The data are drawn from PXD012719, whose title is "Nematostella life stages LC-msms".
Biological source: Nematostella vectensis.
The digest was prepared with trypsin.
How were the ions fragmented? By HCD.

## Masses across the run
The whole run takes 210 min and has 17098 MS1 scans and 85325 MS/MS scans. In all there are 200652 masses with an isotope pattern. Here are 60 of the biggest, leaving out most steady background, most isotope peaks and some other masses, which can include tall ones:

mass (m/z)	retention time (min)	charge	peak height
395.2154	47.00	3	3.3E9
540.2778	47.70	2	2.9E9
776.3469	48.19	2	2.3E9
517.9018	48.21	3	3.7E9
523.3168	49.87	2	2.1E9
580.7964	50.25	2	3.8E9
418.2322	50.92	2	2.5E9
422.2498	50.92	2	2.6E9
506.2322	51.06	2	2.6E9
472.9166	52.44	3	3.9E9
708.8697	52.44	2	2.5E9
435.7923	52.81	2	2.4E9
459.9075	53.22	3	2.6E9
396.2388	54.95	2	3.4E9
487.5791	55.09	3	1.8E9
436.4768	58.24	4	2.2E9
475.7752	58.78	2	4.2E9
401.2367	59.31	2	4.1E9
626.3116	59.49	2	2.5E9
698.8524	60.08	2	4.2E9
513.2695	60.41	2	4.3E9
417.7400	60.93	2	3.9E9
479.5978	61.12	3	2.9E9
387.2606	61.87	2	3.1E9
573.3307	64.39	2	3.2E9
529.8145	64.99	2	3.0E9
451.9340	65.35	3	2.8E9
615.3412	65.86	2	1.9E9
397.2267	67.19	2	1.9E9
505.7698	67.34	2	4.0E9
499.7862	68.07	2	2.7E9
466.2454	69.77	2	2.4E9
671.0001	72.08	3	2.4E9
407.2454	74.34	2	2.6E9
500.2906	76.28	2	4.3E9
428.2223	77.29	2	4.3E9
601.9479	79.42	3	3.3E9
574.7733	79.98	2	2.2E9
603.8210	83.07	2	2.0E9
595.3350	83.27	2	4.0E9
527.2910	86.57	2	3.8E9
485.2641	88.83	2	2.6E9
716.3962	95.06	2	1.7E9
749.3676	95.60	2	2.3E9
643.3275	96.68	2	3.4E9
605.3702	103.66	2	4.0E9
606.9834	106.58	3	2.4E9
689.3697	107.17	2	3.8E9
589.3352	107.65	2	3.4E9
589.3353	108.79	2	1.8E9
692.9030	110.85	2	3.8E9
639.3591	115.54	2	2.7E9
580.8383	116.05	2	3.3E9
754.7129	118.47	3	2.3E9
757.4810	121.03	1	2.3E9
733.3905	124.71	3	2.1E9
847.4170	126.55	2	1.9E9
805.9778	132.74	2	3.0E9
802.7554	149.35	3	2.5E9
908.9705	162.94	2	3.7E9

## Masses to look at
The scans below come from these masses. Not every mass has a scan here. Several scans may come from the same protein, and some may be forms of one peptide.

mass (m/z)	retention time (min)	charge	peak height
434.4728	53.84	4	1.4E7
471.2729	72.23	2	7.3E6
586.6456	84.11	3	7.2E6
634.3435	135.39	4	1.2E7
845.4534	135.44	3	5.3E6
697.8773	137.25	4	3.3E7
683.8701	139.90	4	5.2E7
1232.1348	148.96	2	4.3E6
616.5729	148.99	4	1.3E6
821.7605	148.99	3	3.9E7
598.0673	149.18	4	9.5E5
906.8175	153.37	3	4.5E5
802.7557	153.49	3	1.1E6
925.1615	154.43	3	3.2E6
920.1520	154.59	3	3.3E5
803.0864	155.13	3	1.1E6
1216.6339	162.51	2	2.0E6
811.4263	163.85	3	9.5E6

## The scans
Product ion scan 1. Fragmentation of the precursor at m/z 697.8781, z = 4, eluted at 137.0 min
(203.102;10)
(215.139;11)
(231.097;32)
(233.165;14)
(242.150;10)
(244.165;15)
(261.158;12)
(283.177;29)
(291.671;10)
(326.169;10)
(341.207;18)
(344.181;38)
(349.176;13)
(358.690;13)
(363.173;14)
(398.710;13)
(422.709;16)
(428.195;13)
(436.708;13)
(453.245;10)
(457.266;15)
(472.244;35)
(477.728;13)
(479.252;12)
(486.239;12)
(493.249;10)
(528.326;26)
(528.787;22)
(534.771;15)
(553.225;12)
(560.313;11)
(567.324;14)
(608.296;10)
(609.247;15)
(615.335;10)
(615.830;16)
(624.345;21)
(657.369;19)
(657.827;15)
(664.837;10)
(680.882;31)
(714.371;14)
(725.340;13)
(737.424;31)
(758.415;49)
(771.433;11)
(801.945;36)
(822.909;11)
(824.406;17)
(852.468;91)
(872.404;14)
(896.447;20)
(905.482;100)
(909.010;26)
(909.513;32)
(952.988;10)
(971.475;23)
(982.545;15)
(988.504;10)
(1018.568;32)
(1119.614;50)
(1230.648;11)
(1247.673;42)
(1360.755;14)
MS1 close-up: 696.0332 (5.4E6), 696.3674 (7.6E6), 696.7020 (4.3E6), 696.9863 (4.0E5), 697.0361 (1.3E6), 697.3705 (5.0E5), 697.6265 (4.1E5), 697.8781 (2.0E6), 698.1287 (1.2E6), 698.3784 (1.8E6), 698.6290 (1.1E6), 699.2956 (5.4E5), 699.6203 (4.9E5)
Interpreted peaks: 244.165 y2, 528.326 y4, 657.369 y5, 758.415 y6, 905.482 y7, 453.245 y7^2+, 1018.568 y8, 1119.614 y9, 560.313 y9^2+, 1247.673 y10, 624.345 y10^2+, 1360.755 y11, 680.882 y11^2+, 737.424 y12^2+, 801.945 y13^2+, 852.468 y14^2+, 909.010 y15^2+, 982.545 y16^2+, 1230.648 y10-NH3, 615.335 y10-H2O^2+, 615.830 y10-NH3^2+, 477.728 b8-H2O^2+, 203.102 int. TE-CO, 215.139 int. LT, 231.097 int. TE, 233.165 int. FL-CO, 242.150 int. IQ, 261.158 int. FL, 326.169 int. LTE-H2O, 344.181 int. LTE, 457.266 int. LTEL, 909.513 y15^2+ 13C
Putative peptide: VPK[+58.0055]QGPC[+57.0215]FLTELIQTIFTEQRPK (35%)
From: Vitellogenin (NEMVEDRAFT_v1g205229, A7S177), if the peptide is right

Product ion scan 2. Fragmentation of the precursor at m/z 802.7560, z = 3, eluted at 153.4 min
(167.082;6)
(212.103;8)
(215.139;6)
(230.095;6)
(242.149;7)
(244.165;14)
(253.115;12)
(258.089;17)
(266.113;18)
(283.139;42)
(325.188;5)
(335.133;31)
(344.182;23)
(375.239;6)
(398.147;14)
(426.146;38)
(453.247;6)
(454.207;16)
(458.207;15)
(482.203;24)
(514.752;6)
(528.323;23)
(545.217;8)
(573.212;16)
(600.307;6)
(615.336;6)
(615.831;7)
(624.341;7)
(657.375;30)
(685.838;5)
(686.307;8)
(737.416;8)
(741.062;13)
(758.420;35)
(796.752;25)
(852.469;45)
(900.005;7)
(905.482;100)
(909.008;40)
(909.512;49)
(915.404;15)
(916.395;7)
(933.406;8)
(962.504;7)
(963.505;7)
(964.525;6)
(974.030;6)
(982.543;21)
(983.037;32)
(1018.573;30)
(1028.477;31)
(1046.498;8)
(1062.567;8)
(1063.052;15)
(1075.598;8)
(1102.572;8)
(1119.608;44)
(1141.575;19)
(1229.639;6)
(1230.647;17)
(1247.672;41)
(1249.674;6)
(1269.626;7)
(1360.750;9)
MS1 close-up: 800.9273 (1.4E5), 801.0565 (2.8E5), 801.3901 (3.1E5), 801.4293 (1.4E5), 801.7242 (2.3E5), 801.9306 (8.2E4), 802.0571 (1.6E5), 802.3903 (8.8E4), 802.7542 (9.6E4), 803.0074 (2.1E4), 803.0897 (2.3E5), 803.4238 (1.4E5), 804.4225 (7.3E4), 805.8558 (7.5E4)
Interpreted peaks: 244.165 y2, 528.323 y4, 657.375 y5, 758.420 y6, 905.482 y7, 453.247 y7^2+, 1018.573 y8, 1119.608 y9, 1247.672 y10, 624.341 y10^2+, 1360.750 y11, 737.416 y12^2+, 852.469 y14^2+, 909.008 y15^2+, 982.543 y16^2+, 1062.567 y17^2+, 741.062 y18^3+, 283.139 b3, 933.406 b8, 1046.498 b9, 1102.572 y9-NH3, 1229.639 y10-H2O, 1230.647 y10-NH3, 615.336 y10-H2O^2+, 615.831 y10-NH3^2+, 900.005 y15-H2O^2+, 974.030 y16-NH3^2+, 266.113 b3-NH3, 426.146 b4-NH3, 573.212 b5-NH3, 686.307 b6-NH3, 915.404 b8-H2O, 916.395 b8-NH3, 1028.477 b9-H2O, 1141.575 b10-H2O, 1269.626 b11-H2O, 796.752 precursor-H2O^3+, 215.139 int. LT, 230.095 int. PC[+57.0215]-CO, 242.149 int. IQ, 258.089 int. PC[+57.0215], 344.182 int. LTE, 909.512 y15^2+ 13C, 983.037 y16^2+ 13C
Putative peptide: QGPC[+57.0215]FLTELIQTIFTEQRPK (99%)
From: Vitellogenin (NEMVEDRAFT_v1g205229, A7S177)

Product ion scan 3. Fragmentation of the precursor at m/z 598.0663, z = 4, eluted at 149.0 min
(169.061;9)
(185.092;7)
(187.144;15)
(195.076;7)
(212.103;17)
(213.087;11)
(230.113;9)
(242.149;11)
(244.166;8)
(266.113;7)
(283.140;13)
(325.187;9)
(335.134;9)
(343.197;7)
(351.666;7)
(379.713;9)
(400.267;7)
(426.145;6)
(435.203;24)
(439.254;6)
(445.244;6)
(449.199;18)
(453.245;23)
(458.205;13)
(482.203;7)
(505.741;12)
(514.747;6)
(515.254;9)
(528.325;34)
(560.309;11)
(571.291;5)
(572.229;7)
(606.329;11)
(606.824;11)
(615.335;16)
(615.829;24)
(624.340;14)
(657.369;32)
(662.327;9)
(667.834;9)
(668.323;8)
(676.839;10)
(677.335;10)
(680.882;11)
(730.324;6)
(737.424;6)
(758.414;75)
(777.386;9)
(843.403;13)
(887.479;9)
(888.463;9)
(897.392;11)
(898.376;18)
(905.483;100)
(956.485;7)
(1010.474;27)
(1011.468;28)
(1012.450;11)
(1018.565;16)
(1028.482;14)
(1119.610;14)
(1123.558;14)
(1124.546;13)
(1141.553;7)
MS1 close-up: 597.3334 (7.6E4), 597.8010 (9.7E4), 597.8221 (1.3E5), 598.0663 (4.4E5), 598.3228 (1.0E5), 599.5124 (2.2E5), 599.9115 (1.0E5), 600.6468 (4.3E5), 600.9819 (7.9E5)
Compared with scan 2, the neutral mass is about 17.01 Da lighter. Shared peaks include that scan's y5, y6, y7, y7^2+, y8, y9, y10^2+ and y12^2+.
Interpreted peaks: 244.166 y2, 400.267 y3, 528.325 y4, 657.369 y5, 758.414 y6, 379.713 y6^2+, 905.483 y7, 453.245 y7^2+, 1018.565 y8, 1119.610 y9, 560.309 y9^2+, 624.340 y10^2+, 680.882 y11^2+, 737.424 y12^2+, 169.061 b2, 266.113 b3, 426.145 b4, 887.479 y7-H2O, 888.463 y7-NH3, 615.335 y10-H2O^2+, 615.829 y10-NH3^2+, 898.376 b8-H2O, 1011.468 b9-H2O, 1012.450 b9-NH3, 1124.546 b10-H2O, 212.103 int. QT-H2O, 230.113 int. QT, 242.149 int. IQ, 325.187 int. IQT-H2O, 343.197 int. IQT, 515.254 int. TEQR
Putative peptide: [-17.0265]-QGPC[+57.0215]FLTELIQTIFTEQRPK (90%)
From: Vitellogenin (NEMVEDRAFT_v1g205229, A7S177)

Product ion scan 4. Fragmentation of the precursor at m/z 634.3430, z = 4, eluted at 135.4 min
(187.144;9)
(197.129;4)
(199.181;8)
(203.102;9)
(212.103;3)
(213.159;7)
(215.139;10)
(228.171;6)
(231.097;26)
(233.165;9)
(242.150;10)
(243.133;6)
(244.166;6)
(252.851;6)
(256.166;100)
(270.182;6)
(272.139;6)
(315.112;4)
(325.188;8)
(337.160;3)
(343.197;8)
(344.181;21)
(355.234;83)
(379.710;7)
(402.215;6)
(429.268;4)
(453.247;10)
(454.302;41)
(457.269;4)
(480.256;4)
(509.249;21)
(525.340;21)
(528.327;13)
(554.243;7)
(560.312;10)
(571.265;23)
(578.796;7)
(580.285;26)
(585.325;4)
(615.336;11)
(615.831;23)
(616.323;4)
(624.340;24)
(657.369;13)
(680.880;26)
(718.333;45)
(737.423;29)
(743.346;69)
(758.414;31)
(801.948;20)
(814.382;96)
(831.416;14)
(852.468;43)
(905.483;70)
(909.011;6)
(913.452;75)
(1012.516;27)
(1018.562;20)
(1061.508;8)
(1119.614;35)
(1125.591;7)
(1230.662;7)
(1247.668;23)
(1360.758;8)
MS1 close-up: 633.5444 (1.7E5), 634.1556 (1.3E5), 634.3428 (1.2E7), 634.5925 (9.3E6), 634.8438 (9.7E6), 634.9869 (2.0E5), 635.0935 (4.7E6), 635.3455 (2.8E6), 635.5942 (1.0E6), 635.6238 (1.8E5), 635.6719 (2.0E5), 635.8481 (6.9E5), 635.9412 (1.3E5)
Against scan 2, the neutral mass is about 128.10 Da heavier. The peaks in common include that scan's y8, y9, y10, y10^2+, y11, y12^2+, y14^2+ and y15^2+. Moved by the same mass: that scan's b8 to 1061.508 (b9 here).
Interpreted peaks: 244.166 y2, 528.327 y4, 657.369 y5, 758.414 y6, 379.710 y6^2+, 905.483 y7, 453.247 y7^2+, 1018.562 y8, 1119.614 y9, 560.312 y9^2+, 1247.668 y10, 624.340 y10^2+, 1360.758 y11, 680.880 y11^2+, 737.423 y12^2+, 801.948 y13^2+, 852.468 y14^2+, 909.011 y15^2+, 571.265 b5, 718.333 b6, 831.416 b7, 1061.508 b9, 615.336 y10-H2O^2+, 615.831 y10-NH3^2+, 554.243 b5-NH3, 578.796 b10-H2O^2+, 187.144 int. LT-CO, 197.129 int. LT-H2O, 203.102 int. TE-CO, 215.139 int. LT, 231.097 int. TE, 242.150 int. IQ, 243.133 int. EL, 315.112 int. GPC[+57.0215], 325.188 int. IQT-H2O, 343.197 int. IQT, 344.181 int. LTE, 355.234 int. LIQ
Putative peptide: KQGPC[+57.0215]FLTELIQTIFTEQRPK (99%)
From: Vitellogenin (NEMVEDRAFT_v1g205229, A7S177)

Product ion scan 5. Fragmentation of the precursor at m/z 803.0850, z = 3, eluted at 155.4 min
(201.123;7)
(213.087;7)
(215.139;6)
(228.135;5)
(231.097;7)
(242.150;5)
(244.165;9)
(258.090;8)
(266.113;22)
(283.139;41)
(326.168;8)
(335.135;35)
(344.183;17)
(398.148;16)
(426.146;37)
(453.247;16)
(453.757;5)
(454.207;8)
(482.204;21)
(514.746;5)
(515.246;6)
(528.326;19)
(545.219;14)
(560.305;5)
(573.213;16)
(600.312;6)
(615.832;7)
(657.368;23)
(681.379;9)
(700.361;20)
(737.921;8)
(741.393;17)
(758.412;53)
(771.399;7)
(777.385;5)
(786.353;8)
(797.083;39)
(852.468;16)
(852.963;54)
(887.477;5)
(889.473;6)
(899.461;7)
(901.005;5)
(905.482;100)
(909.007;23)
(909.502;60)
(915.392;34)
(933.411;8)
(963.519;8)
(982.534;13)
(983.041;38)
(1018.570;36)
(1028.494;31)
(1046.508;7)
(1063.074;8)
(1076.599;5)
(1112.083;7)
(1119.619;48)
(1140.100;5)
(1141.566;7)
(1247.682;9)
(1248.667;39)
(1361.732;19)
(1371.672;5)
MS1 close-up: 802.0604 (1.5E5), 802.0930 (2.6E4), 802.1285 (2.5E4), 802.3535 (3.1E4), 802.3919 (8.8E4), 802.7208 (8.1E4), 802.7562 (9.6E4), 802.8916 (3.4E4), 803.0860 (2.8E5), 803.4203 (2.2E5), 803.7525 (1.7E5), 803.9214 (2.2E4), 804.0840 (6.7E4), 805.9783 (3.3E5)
Compared with scan 2, this peptide measures about 0.99 Da heavier. Shared peaks include scan 2's y2, y4, y5, y6, y7, y7^2+, y8 and y9. Shifted by that mass, divided by the ion's charge: that scan's y10 to 1248.667, y11 to 1361.732, y12^2+ to 737.921, y14^2+ to 852.963, y15^2+ to 909.502.
Interpreted peaks: 244.165 y2, 528.326 y4, 657.368 y5, 758.412 y6, 905.482 y7, 453.247 y7^2+, 1018.570 y8, 1119.619 y9, 560.305 y9^2+, 1248.667 y10, 1361.732 y11, 681.379 y11^2+, 737.921 y12^2+, 852.963 y14^2+, 909.502 y15^2+, 983.041 y16^2+, 1063.074 y17^2+, 1140.100 y19^2+, 283.139 b3, 933.411 b8, 1046.508 b9, 741.393 y6-NH3, 887.477 y7-H2O, 615.832 y10-H2O^2+, 901.005 y15-NH3^2+, 266.113 b3-NH3, 426.146 b4-NH3, 573.213 b5-NH3, 786.353 b7-H2O, 915.392 b8-H2O, 1028.494 b9-H2O, 1141.566 b10-H2O, 1371.672 b12-H2O, 797.083 precursor-H2O^3+, 213.087 int. TE-H2O, 215.139 int. LT, 231.097 int. TE, 258.090 int. PC[+57.0215], 344.183 int. LTE
Putative peptide: QGPC[+57.0215]FLTELIQ[+0.9840]TIFTEQRPK (99%)
From: Vitellogenin (NEMVEDRAFT_v1g205229, A7S177)

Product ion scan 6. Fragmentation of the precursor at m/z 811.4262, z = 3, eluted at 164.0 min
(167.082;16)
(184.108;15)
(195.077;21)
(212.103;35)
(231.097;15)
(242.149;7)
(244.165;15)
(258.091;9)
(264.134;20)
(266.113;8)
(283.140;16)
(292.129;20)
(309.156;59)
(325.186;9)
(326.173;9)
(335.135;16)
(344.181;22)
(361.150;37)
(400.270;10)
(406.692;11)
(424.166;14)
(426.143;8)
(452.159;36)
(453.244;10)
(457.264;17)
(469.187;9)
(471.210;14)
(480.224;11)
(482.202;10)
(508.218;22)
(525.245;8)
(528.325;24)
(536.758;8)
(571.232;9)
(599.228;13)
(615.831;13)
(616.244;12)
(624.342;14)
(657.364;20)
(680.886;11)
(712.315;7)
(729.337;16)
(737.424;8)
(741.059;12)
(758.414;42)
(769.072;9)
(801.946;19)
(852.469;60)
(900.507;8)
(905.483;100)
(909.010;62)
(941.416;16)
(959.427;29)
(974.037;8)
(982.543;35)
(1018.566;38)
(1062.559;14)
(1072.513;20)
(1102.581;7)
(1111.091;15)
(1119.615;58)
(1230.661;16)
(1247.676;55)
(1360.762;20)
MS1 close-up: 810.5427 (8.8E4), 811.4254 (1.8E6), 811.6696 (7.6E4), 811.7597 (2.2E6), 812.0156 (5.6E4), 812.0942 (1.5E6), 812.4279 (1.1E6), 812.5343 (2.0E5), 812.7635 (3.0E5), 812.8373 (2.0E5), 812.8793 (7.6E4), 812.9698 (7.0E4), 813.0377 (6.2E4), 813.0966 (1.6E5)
Compared with scan 2, the neutral mass is about 26.01 Da heavier. Shared peaks include scan 2's y10^2+, y11, y12^2+, y14^2+, y15^2+, y16^2+, y17^2+ and y18^3+. Moved by the same mass: that scan's b3 to 309.156, b8 to 959.427, b9 to 1072.513.
Interpreted peaks: 244.165 y2, 400.270 y3, 528.325 y4, 657.364 y5, 758.414 y6, 905.483 y7, 453.244 y7^2+, 1018.566 y8, 1119.615 y9, 1247.676 y10, 624.342 y10^2+, 1360.762 y11, 680.886 y11^2+, 737.424 y12^2+, 801.946 y13^2+, 852.469 y14^2+, 909.010 y15^2+, 982.543 y16^2+, 1062.559 y17^2+, 1111.091 y18^2+, 741.059 y18^3+, 212.103 b2, 309.156 b3, 469.187 b4, 729.337 b6, 959.427 b8, 1072.513 b9, 1102.581 y9-NH3, 615.831 y10-NH3^2+, 974.037 y16-NH3^2+, 195.077 b2-NH3, 292.129 b3-NH3, 452.159 b4-NH3, 599.228 b5-NH3, 712.315 b6-NH3, 941.416 b8-H2O, 184.108 a2, 231.097 int. TE, 242.149 int. IQ, 258.091 int. PC[+57.0215], 326.173 int. LTE-H2O, 344.181 int. LTE, 457.264 int. LTEL
Putative peptide: [+26.0157]-QGPC[+57.0215]FLTELIQTIFTEQRPK (80%)
From: Vitellogenin (NEMVEDRAFT_v1g205229, A7S177), if the peptide is right

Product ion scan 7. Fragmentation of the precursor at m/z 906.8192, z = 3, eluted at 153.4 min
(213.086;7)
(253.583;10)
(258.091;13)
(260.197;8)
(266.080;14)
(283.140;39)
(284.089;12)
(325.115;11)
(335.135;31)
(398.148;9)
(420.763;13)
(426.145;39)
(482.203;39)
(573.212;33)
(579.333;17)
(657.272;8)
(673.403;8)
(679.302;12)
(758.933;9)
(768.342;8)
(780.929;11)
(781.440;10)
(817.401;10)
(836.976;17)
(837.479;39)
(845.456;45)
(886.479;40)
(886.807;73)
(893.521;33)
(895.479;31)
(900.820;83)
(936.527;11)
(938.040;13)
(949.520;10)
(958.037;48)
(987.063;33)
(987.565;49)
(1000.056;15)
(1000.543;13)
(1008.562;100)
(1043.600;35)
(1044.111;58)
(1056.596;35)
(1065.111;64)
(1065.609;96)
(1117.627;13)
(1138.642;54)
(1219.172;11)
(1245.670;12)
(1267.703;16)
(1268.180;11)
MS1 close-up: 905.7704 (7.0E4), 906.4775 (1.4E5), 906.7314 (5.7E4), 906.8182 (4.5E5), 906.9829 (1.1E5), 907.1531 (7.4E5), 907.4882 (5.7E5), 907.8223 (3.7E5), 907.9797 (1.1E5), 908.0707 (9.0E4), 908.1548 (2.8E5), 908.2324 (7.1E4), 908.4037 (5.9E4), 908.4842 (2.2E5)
Interpreted peaks: 420.763 y6^2+, 836.976 y13^2+, 893.521 y14^2+, 958.037 y15^2+, 1008.562 y16^2+, 1065.111 y17^2+, 1138.642 y18^2+, 283.140 b3, 949.520 y15-NH3^2+, 1000.056 y16-NH3^2+, 1056.596 y17-NH3^2+, 426.145 b4-NH3, 573.212 b5-NH3, 900.820 precursor-H2O^3+, 258.091 int. PC[+57.0215], 1065.609 y17^2+ 13C
Putative peptide: QGPC[+57.0215]FLTELIQTIFTEQRPK[+43.0058]IR (35%)
From: Vitellogenin (NEMVEDRAFT_v1g205229, A7S177), if the peptide is right

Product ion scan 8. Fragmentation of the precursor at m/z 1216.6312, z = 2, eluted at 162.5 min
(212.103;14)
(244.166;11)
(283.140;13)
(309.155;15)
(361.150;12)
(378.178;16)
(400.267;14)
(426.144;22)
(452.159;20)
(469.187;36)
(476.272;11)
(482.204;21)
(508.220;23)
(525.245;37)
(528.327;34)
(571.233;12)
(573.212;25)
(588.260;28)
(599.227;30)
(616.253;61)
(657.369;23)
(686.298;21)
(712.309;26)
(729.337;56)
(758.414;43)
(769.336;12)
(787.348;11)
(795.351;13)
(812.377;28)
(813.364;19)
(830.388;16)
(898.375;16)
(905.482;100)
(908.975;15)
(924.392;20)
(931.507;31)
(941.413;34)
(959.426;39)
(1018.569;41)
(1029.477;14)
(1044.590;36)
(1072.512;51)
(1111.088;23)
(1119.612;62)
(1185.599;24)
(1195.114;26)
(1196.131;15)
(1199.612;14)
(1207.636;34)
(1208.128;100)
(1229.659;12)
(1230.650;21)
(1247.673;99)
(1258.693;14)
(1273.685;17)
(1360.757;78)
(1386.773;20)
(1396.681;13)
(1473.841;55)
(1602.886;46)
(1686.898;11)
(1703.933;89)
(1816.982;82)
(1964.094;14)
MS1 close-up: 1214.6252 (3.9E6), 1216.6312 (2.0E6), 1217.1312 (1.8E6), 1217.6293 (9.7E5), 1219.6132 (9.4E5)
Against scan 2, the neutral mass is about 26.00 Da heavier. Shared peaks include that scan's y4, y5, y6, y7, y8, y9, y10 and y11. Moved by the same mass: scan 2's b8 to 959.426, b9 to 1072.512.
Interpreted peaks: 244.166 y2, 400.267 y3, 528.327 y4, 657.369 y5, 758.414 y6, 905.482 y7, 1018.569 y8, 1119.612 y9, 1247.673 y10, 1360.757 y11, 1473.841 y12, 1602.886 y13, 1703.933 y14, 1964.094 y16, 1111.088 y18^2+, 212.103 b2, 309.155 b3, 469.187 b4, 616.253 b5, 729.337 b6, 830.388 b7, 959.426 b8, 1072.512 b9, 1185.599 b10, 1229.659 y10-H2O, 1230.650 y10-NH3, 1686.898 y14-NH3, 452.159 b4-NH3, 599.227 b5-NH3, 712.309 b6-NH3, 812.377 b7-H2O, 813.364 b7-NH3, 941.413 b8-H2O, 1396.681 b12-H2O, 588.260 a5, 1207.636 precursor-H2O^2+, 1208.128 precursor-NH3^2+
Putative peptide: [+26.0157]-QGPC[+57.0215]FLTELIQTIFTEQRPK (90%)
From: Vitellogenin (NEMVEDRAFT_v1g205229, A7S177)

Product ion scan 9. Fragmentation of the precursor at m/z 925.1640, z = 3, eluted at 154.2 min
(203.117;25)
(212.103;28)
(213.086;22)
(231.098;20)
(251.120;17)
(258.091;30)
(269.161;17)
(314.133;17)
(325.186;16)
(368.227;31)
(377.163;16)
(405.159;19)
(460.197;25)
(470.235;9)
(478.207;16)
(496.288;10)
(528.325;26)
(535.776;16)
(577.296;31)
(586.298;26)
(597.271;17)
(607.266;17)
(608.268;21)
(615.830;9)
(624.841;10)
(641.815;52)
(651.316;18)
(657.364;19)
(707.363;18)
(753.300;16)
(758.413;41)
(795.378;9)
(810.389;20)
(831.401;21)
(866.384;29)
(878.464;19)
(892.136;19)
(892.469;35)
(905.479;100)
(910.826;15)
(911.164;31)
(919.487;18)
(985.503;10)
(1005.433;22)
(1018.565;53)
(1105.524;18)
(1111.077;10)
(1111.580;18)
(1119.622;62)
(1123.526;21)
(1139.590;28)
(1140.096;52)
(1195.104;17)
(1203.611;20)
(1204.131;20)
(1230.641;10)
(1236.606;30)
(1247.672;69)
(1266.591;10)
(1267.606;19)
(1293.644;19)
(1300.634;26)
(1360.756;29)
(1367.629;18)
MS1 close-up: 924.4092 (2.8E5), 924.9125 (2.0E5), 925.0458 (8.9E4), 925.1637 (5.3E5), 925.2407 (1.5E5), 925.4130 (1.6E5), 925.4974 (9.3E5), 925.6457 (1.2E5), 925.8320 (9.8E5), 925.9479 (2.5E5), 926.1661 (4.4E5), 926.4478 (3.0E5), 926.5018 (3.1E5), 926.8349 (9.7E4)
Against scan 4, the neutral mass is about 239.13 Da heavier. Recurring here: that scan's y4, y5, y6, y7, y8, y9, y10 and y11. Shifted by that mass: that scan's b5 to 810.389 (b7 here), b9 to 1300.634 (b11 here).
Interpreted peaks: 528.325 y4, 657.364 y5, 758.413 y6, 905.479 y7, 1018.565 y8, 1119.622 y9, 1247.672 y10, 1360.756 y11, 1111.077 y18^2+, 1139.590 y19^2+, 1203.611 y20^2+, 368.227 b3, 496.288 b4, 810.389 b7, 535.776 b9^2+, 586.298 b10^2+, 1300.634 b11, 707.363 b12^2+, 878.464 b15^2+, 1230.641 y10-NH3, 615.830 y10-NH3^2+, 1195.104 y20-NH3^2+, 470.235 b8-H2O^2+, 577.296 b10-H2O^2+, 641.815 b11-H2O^2+, 919.487 precursor-NH3^3+, 213.086 int. TE-H2O, 231.098 int. TE, 258.091 int. PC[+57.0215], 405.159 int. PC[+57.0215]F, 1111.580 y18^2+ 13C, 1140.096 y19^2+ 13C
Putative peptide: [+43.0058]-VPKQGPC[+57.0215]FLTELIQTIFTEQRPK (90%)
From: Vitellogenin (NEMVEDRAFT_v1g205229, A7S177)

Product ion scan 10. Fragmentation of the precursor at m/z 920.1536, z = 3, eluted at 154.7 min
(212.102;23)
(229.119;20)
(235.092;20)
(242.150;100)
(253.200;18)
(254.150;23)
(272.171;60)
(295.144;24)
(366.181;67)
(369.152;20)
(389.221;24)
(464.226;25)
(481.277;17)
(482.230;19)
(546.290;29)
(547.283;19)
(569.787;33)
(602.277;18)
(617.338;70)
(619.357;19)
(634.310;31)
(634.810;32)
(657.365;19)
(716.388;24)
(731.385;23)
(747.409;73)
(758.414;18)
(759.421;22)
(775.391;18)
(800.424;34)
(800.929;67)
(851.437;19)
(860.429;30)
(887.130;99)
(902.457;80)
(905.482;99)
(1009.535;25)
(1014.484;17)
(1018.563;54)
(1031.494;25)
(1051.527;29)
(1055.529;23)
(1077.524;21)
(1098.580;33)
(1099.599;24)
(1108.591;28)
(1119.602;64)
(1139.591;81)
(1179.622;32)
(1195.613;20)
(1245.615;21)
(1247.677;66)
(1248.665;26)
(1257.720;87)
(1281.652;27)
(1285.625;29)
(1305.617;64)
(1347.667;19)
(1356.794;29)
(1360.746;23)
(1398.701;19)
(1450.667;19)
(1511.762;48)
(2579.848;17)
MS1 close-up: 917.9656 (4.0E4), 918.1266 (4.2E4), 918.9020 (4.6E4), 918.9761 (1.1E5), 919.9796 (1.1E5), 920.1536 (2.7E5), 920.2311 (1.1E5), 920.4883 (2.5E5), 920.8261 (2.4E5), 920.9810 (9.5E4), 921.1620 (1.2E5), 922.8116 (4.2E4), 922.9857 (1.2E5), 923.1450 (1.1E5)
Relative to scan 9, the neutral mass is about 15.03 Da lighter. The peaks in common include that scan's y5, y6, y7, y8, y9, y10, y11 and y19^2+. Moved by the same mass: scan 9's b11 to 1285.625.
Interpreted peaks: 657.365 y5, 758.414 y6, 905.482 y7, 1018.563 y8, 1119.602 y9, 1247.677 y10, 1360.746 y11, 1139.591 y19^2+, 481.277 b4, 1055.529 b9, 1285.625 b11, 1398.701 b12, 617.338 b6-H2O, 569.787 b10-H2O^2+, 634.310 b11-H2O^2+, 634.810 b11-NH3^2+
Putative peptide: [+27.9949]-VPKQGPC[+57.0215]FLTELIQTIFTEQRPK (80%)
From: Vitellogenin (NEMVEDRAFT_v1g205229, A7S177), if the peptide is right

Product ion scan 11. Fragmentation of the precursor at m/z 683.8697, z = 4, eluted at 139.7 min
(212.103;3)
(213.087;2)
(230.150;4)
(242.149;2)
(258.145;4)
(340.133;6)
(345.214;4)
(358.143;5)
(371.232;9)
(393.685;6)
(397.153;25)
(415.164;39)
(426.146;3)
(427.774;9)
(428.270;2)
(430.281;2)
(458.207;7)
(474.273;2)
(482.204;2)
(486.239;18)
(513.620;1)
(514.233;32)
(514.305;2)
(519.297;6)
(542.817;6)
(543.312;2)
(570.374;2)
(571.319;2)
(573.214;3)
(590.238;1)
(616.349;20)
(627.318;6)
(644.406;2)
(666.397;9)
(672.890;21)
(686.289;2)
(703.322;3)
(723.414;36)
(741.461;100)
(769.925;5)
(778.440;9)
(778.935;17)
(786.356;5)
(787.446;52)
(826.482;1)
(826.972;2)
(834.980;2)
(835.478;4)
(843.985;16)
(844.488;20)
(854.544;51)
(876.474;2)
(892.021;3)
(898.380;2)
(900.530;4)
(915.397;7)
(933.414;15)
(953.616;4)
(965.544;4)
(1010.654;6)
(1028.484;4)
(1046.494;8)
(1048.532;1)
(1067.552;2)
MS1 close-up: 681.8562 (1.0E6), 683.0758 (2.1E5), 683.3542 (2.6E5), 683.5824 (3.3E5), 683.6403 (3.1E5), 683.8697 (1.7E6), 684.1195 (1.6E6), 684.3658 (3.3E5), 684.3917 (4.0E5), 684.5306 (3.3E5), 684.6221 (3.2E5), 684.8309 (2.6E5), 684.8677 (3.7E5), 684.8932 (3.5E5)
Compared with scan 2, this peptide measures about 326.20 Da heavier. Shared peaks include scan 2's b8 and b9. Moved by the same mass, divided by the ion's charge: that scan's y2 to 570.374 (y4 here), y7^2+ to 616.349 (y9^2+ here), y10^2+ to 787.446 (y12^2+ here), y12^2+ to 900.530 (y14^2+ here).
Interpreted peaks: 570.374 y4, 427.774 y6^2+, 542.817 y8^2+, 616.349 y9^2+, 672.890 y10^2+, 723.414 y11^2+, 787.446 y12^2+, 843.985 y13^2+, 900.530 y14^2+, 590.238 b5, 703.322 b6, 933.414 b8, 1046.494 b9, 778.440 y12-H2O^2+, 778.935 y12-NH3^2+, 834.980 y13-H2O^2+, 835.478 y13-NH3^2+, 892.021 y14-NH3^2+, 426.146 b4-NH3, 573.214 b5-NH3, 686.289 b6-NH3, 786.356 b7-H2O, 915.397 b8-H2O, 1028.484 b9-H2O, 242.149 int. IQ, 844.488 y13^2+ 13C
Putative peptide: QGPC[+57.0215]FLTELIQTIFTEQRPK[+57.0215]IR (70%)
From: Vitellogenin (NEMVEDRAFT_v1g205229, A7S177), if the peptide is right

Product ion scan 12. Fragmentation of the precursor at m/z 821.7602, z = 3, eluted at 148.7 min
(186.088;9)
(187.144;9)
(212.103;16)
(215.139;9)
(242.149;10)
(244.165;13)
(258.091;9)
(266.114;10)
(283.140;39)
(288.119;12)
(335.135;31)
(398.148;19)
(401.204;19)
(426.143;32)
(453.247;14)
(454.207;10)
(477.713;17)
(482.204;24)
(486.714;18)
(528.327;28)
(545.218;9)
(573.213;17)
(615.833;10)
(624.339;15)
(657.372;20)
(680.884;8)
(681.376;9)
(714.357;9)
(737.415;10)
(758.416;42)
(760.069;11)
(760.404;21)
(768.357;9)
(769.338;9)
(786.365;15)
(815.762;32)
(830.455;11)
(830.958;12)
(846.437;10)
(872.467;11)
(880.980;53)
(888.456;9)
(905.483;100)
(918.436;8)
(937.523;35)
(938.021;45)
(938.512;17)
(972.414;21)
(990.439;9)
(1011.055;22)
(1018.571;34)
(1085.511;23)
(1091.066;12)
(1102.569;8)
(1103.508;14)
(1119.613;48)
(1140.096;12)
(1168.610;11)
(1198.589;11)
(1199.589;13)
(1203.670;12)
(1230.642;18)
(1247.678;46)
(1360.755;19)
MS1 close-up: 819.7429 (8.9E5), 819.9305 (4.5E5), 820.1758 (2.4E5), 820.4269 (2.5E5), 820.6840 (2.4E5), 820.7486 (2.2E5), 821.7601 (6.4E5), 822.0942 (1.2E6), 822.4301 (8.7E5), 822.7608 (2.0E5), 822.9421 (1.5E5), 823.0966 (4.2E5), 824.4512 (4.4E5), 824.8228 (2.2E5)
Compared with scan 2, the neutral mass is about 57.01 Da heavier. Shared peaks include scan 2's y7, y7^2+, y8, y9, y10, y10^2+, y11 and y12^2+. Shifted by that mass, divided by the ion's charge: scan 2's b8 to 990.439, b9 to 1103.508, y14^2+ to 880.980, y15^2+ to 937.523, y16^2+ to 1011.055.
Interpreted peaks: 244.165 y2, 528.327 y4, 657.372 y5, 758.416 y6, 905.483 y7, 453.247 y7^2+, 1018.571 y8, 1119.613 y9, 1247.678 y10, 624.339 y10^2+, 1360.755 y11, 680.884 y11^2+, 737.415 y12^2+, 830.455 y13^2+, 880.980 y14^2+, 937.523 y15^2+, 1011.055 y16^2+, 1091.066 y17^2+, 760.069 y18^3+, 186.088 b2, 283.140 b3, 990.439 b8, 1103.508 b9, 888.456 y7-NH3, 1230.642 y10-NH3, 615.833 y10-NH3^2+, 872.467 y14-NH3^2+, 266.114 b3-NH3, 426.143 b4-NH3, 573.213 b5-NH3, 786.365 b7-H2O, 972.414 b8-H2O, 1085.511 b9-H2O, 1198.589 b10-H2O, 1199.589 b10-NH3, 815.762 precursor-H2O^3+, 187.144 int. LT-CO, 215.139 int. LT, 242.149 int. IQ, 258.091 int. PC[+57.0215], 288.119 int. TE[+57.0215], 401.204 int. LTE[+57.0215], 760.404 y18^3+ 13C, 830.958 y13^2+ 13C, 938.021 y15^2+ 13C
Putative peptide: QGPC[+57.0215]FLTE[+57.0215]LIQTIFTEQRPK (90%)
From: Vitellogenin (NEMVEDRAFT_v1g205229, A7S177)

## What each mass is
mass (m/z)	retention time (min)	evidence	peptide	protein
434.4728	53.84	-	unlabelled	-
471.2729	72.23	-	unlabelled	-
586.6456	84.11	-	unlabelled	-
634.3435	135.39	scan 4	KQGPC[+57.0215]FLTELIQTIFTEQRPK	Vitellogenin (A7S177)
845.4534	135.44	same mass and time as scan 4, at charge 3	KQGPC[+57.0215]FLTELIQTIFTEQRPK	Vitellogenin (A7S177)
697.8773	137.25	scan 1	VPK[+58.0055]QGPC[+57.0215]FLTELIQTIFTEQRPK (only a guess)	Vitellogenin (A7S177), if the peptide is right
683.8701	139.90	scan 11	QGPC[+57.0215]FLTELIQTIFTEQRPK[+57.0215]IR (uncertain)	Vitellogenin (A7S177), if the peptide is right
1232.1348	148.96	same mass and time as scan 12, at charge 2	QGPC[+57.0215]FLTE[+57.0215]LIQTIFTEQRPK	Vitellogenin (A7S177)
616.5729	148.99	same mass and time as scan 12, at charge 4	QGPC[+57.0215]FLTE[+57.0215]LIQTIFTEQRPK	Vitellogenin (A7S177)
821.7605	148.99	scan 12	QGPC[+57.0215]FLTE[+57.0215]LIQTIFTEQRPK	Vitellogenin (A7S177)
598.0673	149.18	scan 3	[-17.0265]-QGPC[+57.0215]FLTELIQTIFTEQRPK	Vitellogenin (A7S177)
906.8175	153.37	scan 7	QGPC[+57.0215]FLTELIQTIFTEQRPK[+43.0058]IR (only a guess)	Vitellogenin (A7S177), if the peptide is right
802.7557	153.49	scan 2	QGPC[+57.0215]FLTELIQTIFTEQRPK	Vitellogenin (A7S177)
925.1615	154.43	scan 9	[+43.0058]-VPKQGPC[+57.0215]FLTELIQTIFTEQRPK	Vitellogenin (A7S177)
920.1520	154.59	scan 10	[+27.9949]-VPKQGPC[+57.0215]FLTELIQTIFTEQRPK (uncertain)	Vitellogenin (A7S177), if the peptide is right
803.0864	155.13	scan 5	QGPC[+57.0215]FLTELIQ[+0.9840]TIFTEQRPK	Vitellogenin (A7S177)
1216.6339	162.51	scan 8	[+26.0157]-QGPC[+57.0215]FLTELIQTIFTEQRPK	Vitellogenin (A7S177)
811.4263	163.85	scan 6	[+26.0157]-QGPC[+57.0215]FLTELIQTIFTEQRPK (uncertain)	Vitellogenin (A7S177), if the peptide is right

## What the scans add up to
- Scans 2, 3, 4, 5, 8, 9 and 12: 3 peptides of Vitellogenin (NEMVEDRAFT_v1g205229, A7S177). These scans cover residues 417-439 of its 1488 residues. Scans 1, 6, 7, 10 and 11 may belong here too.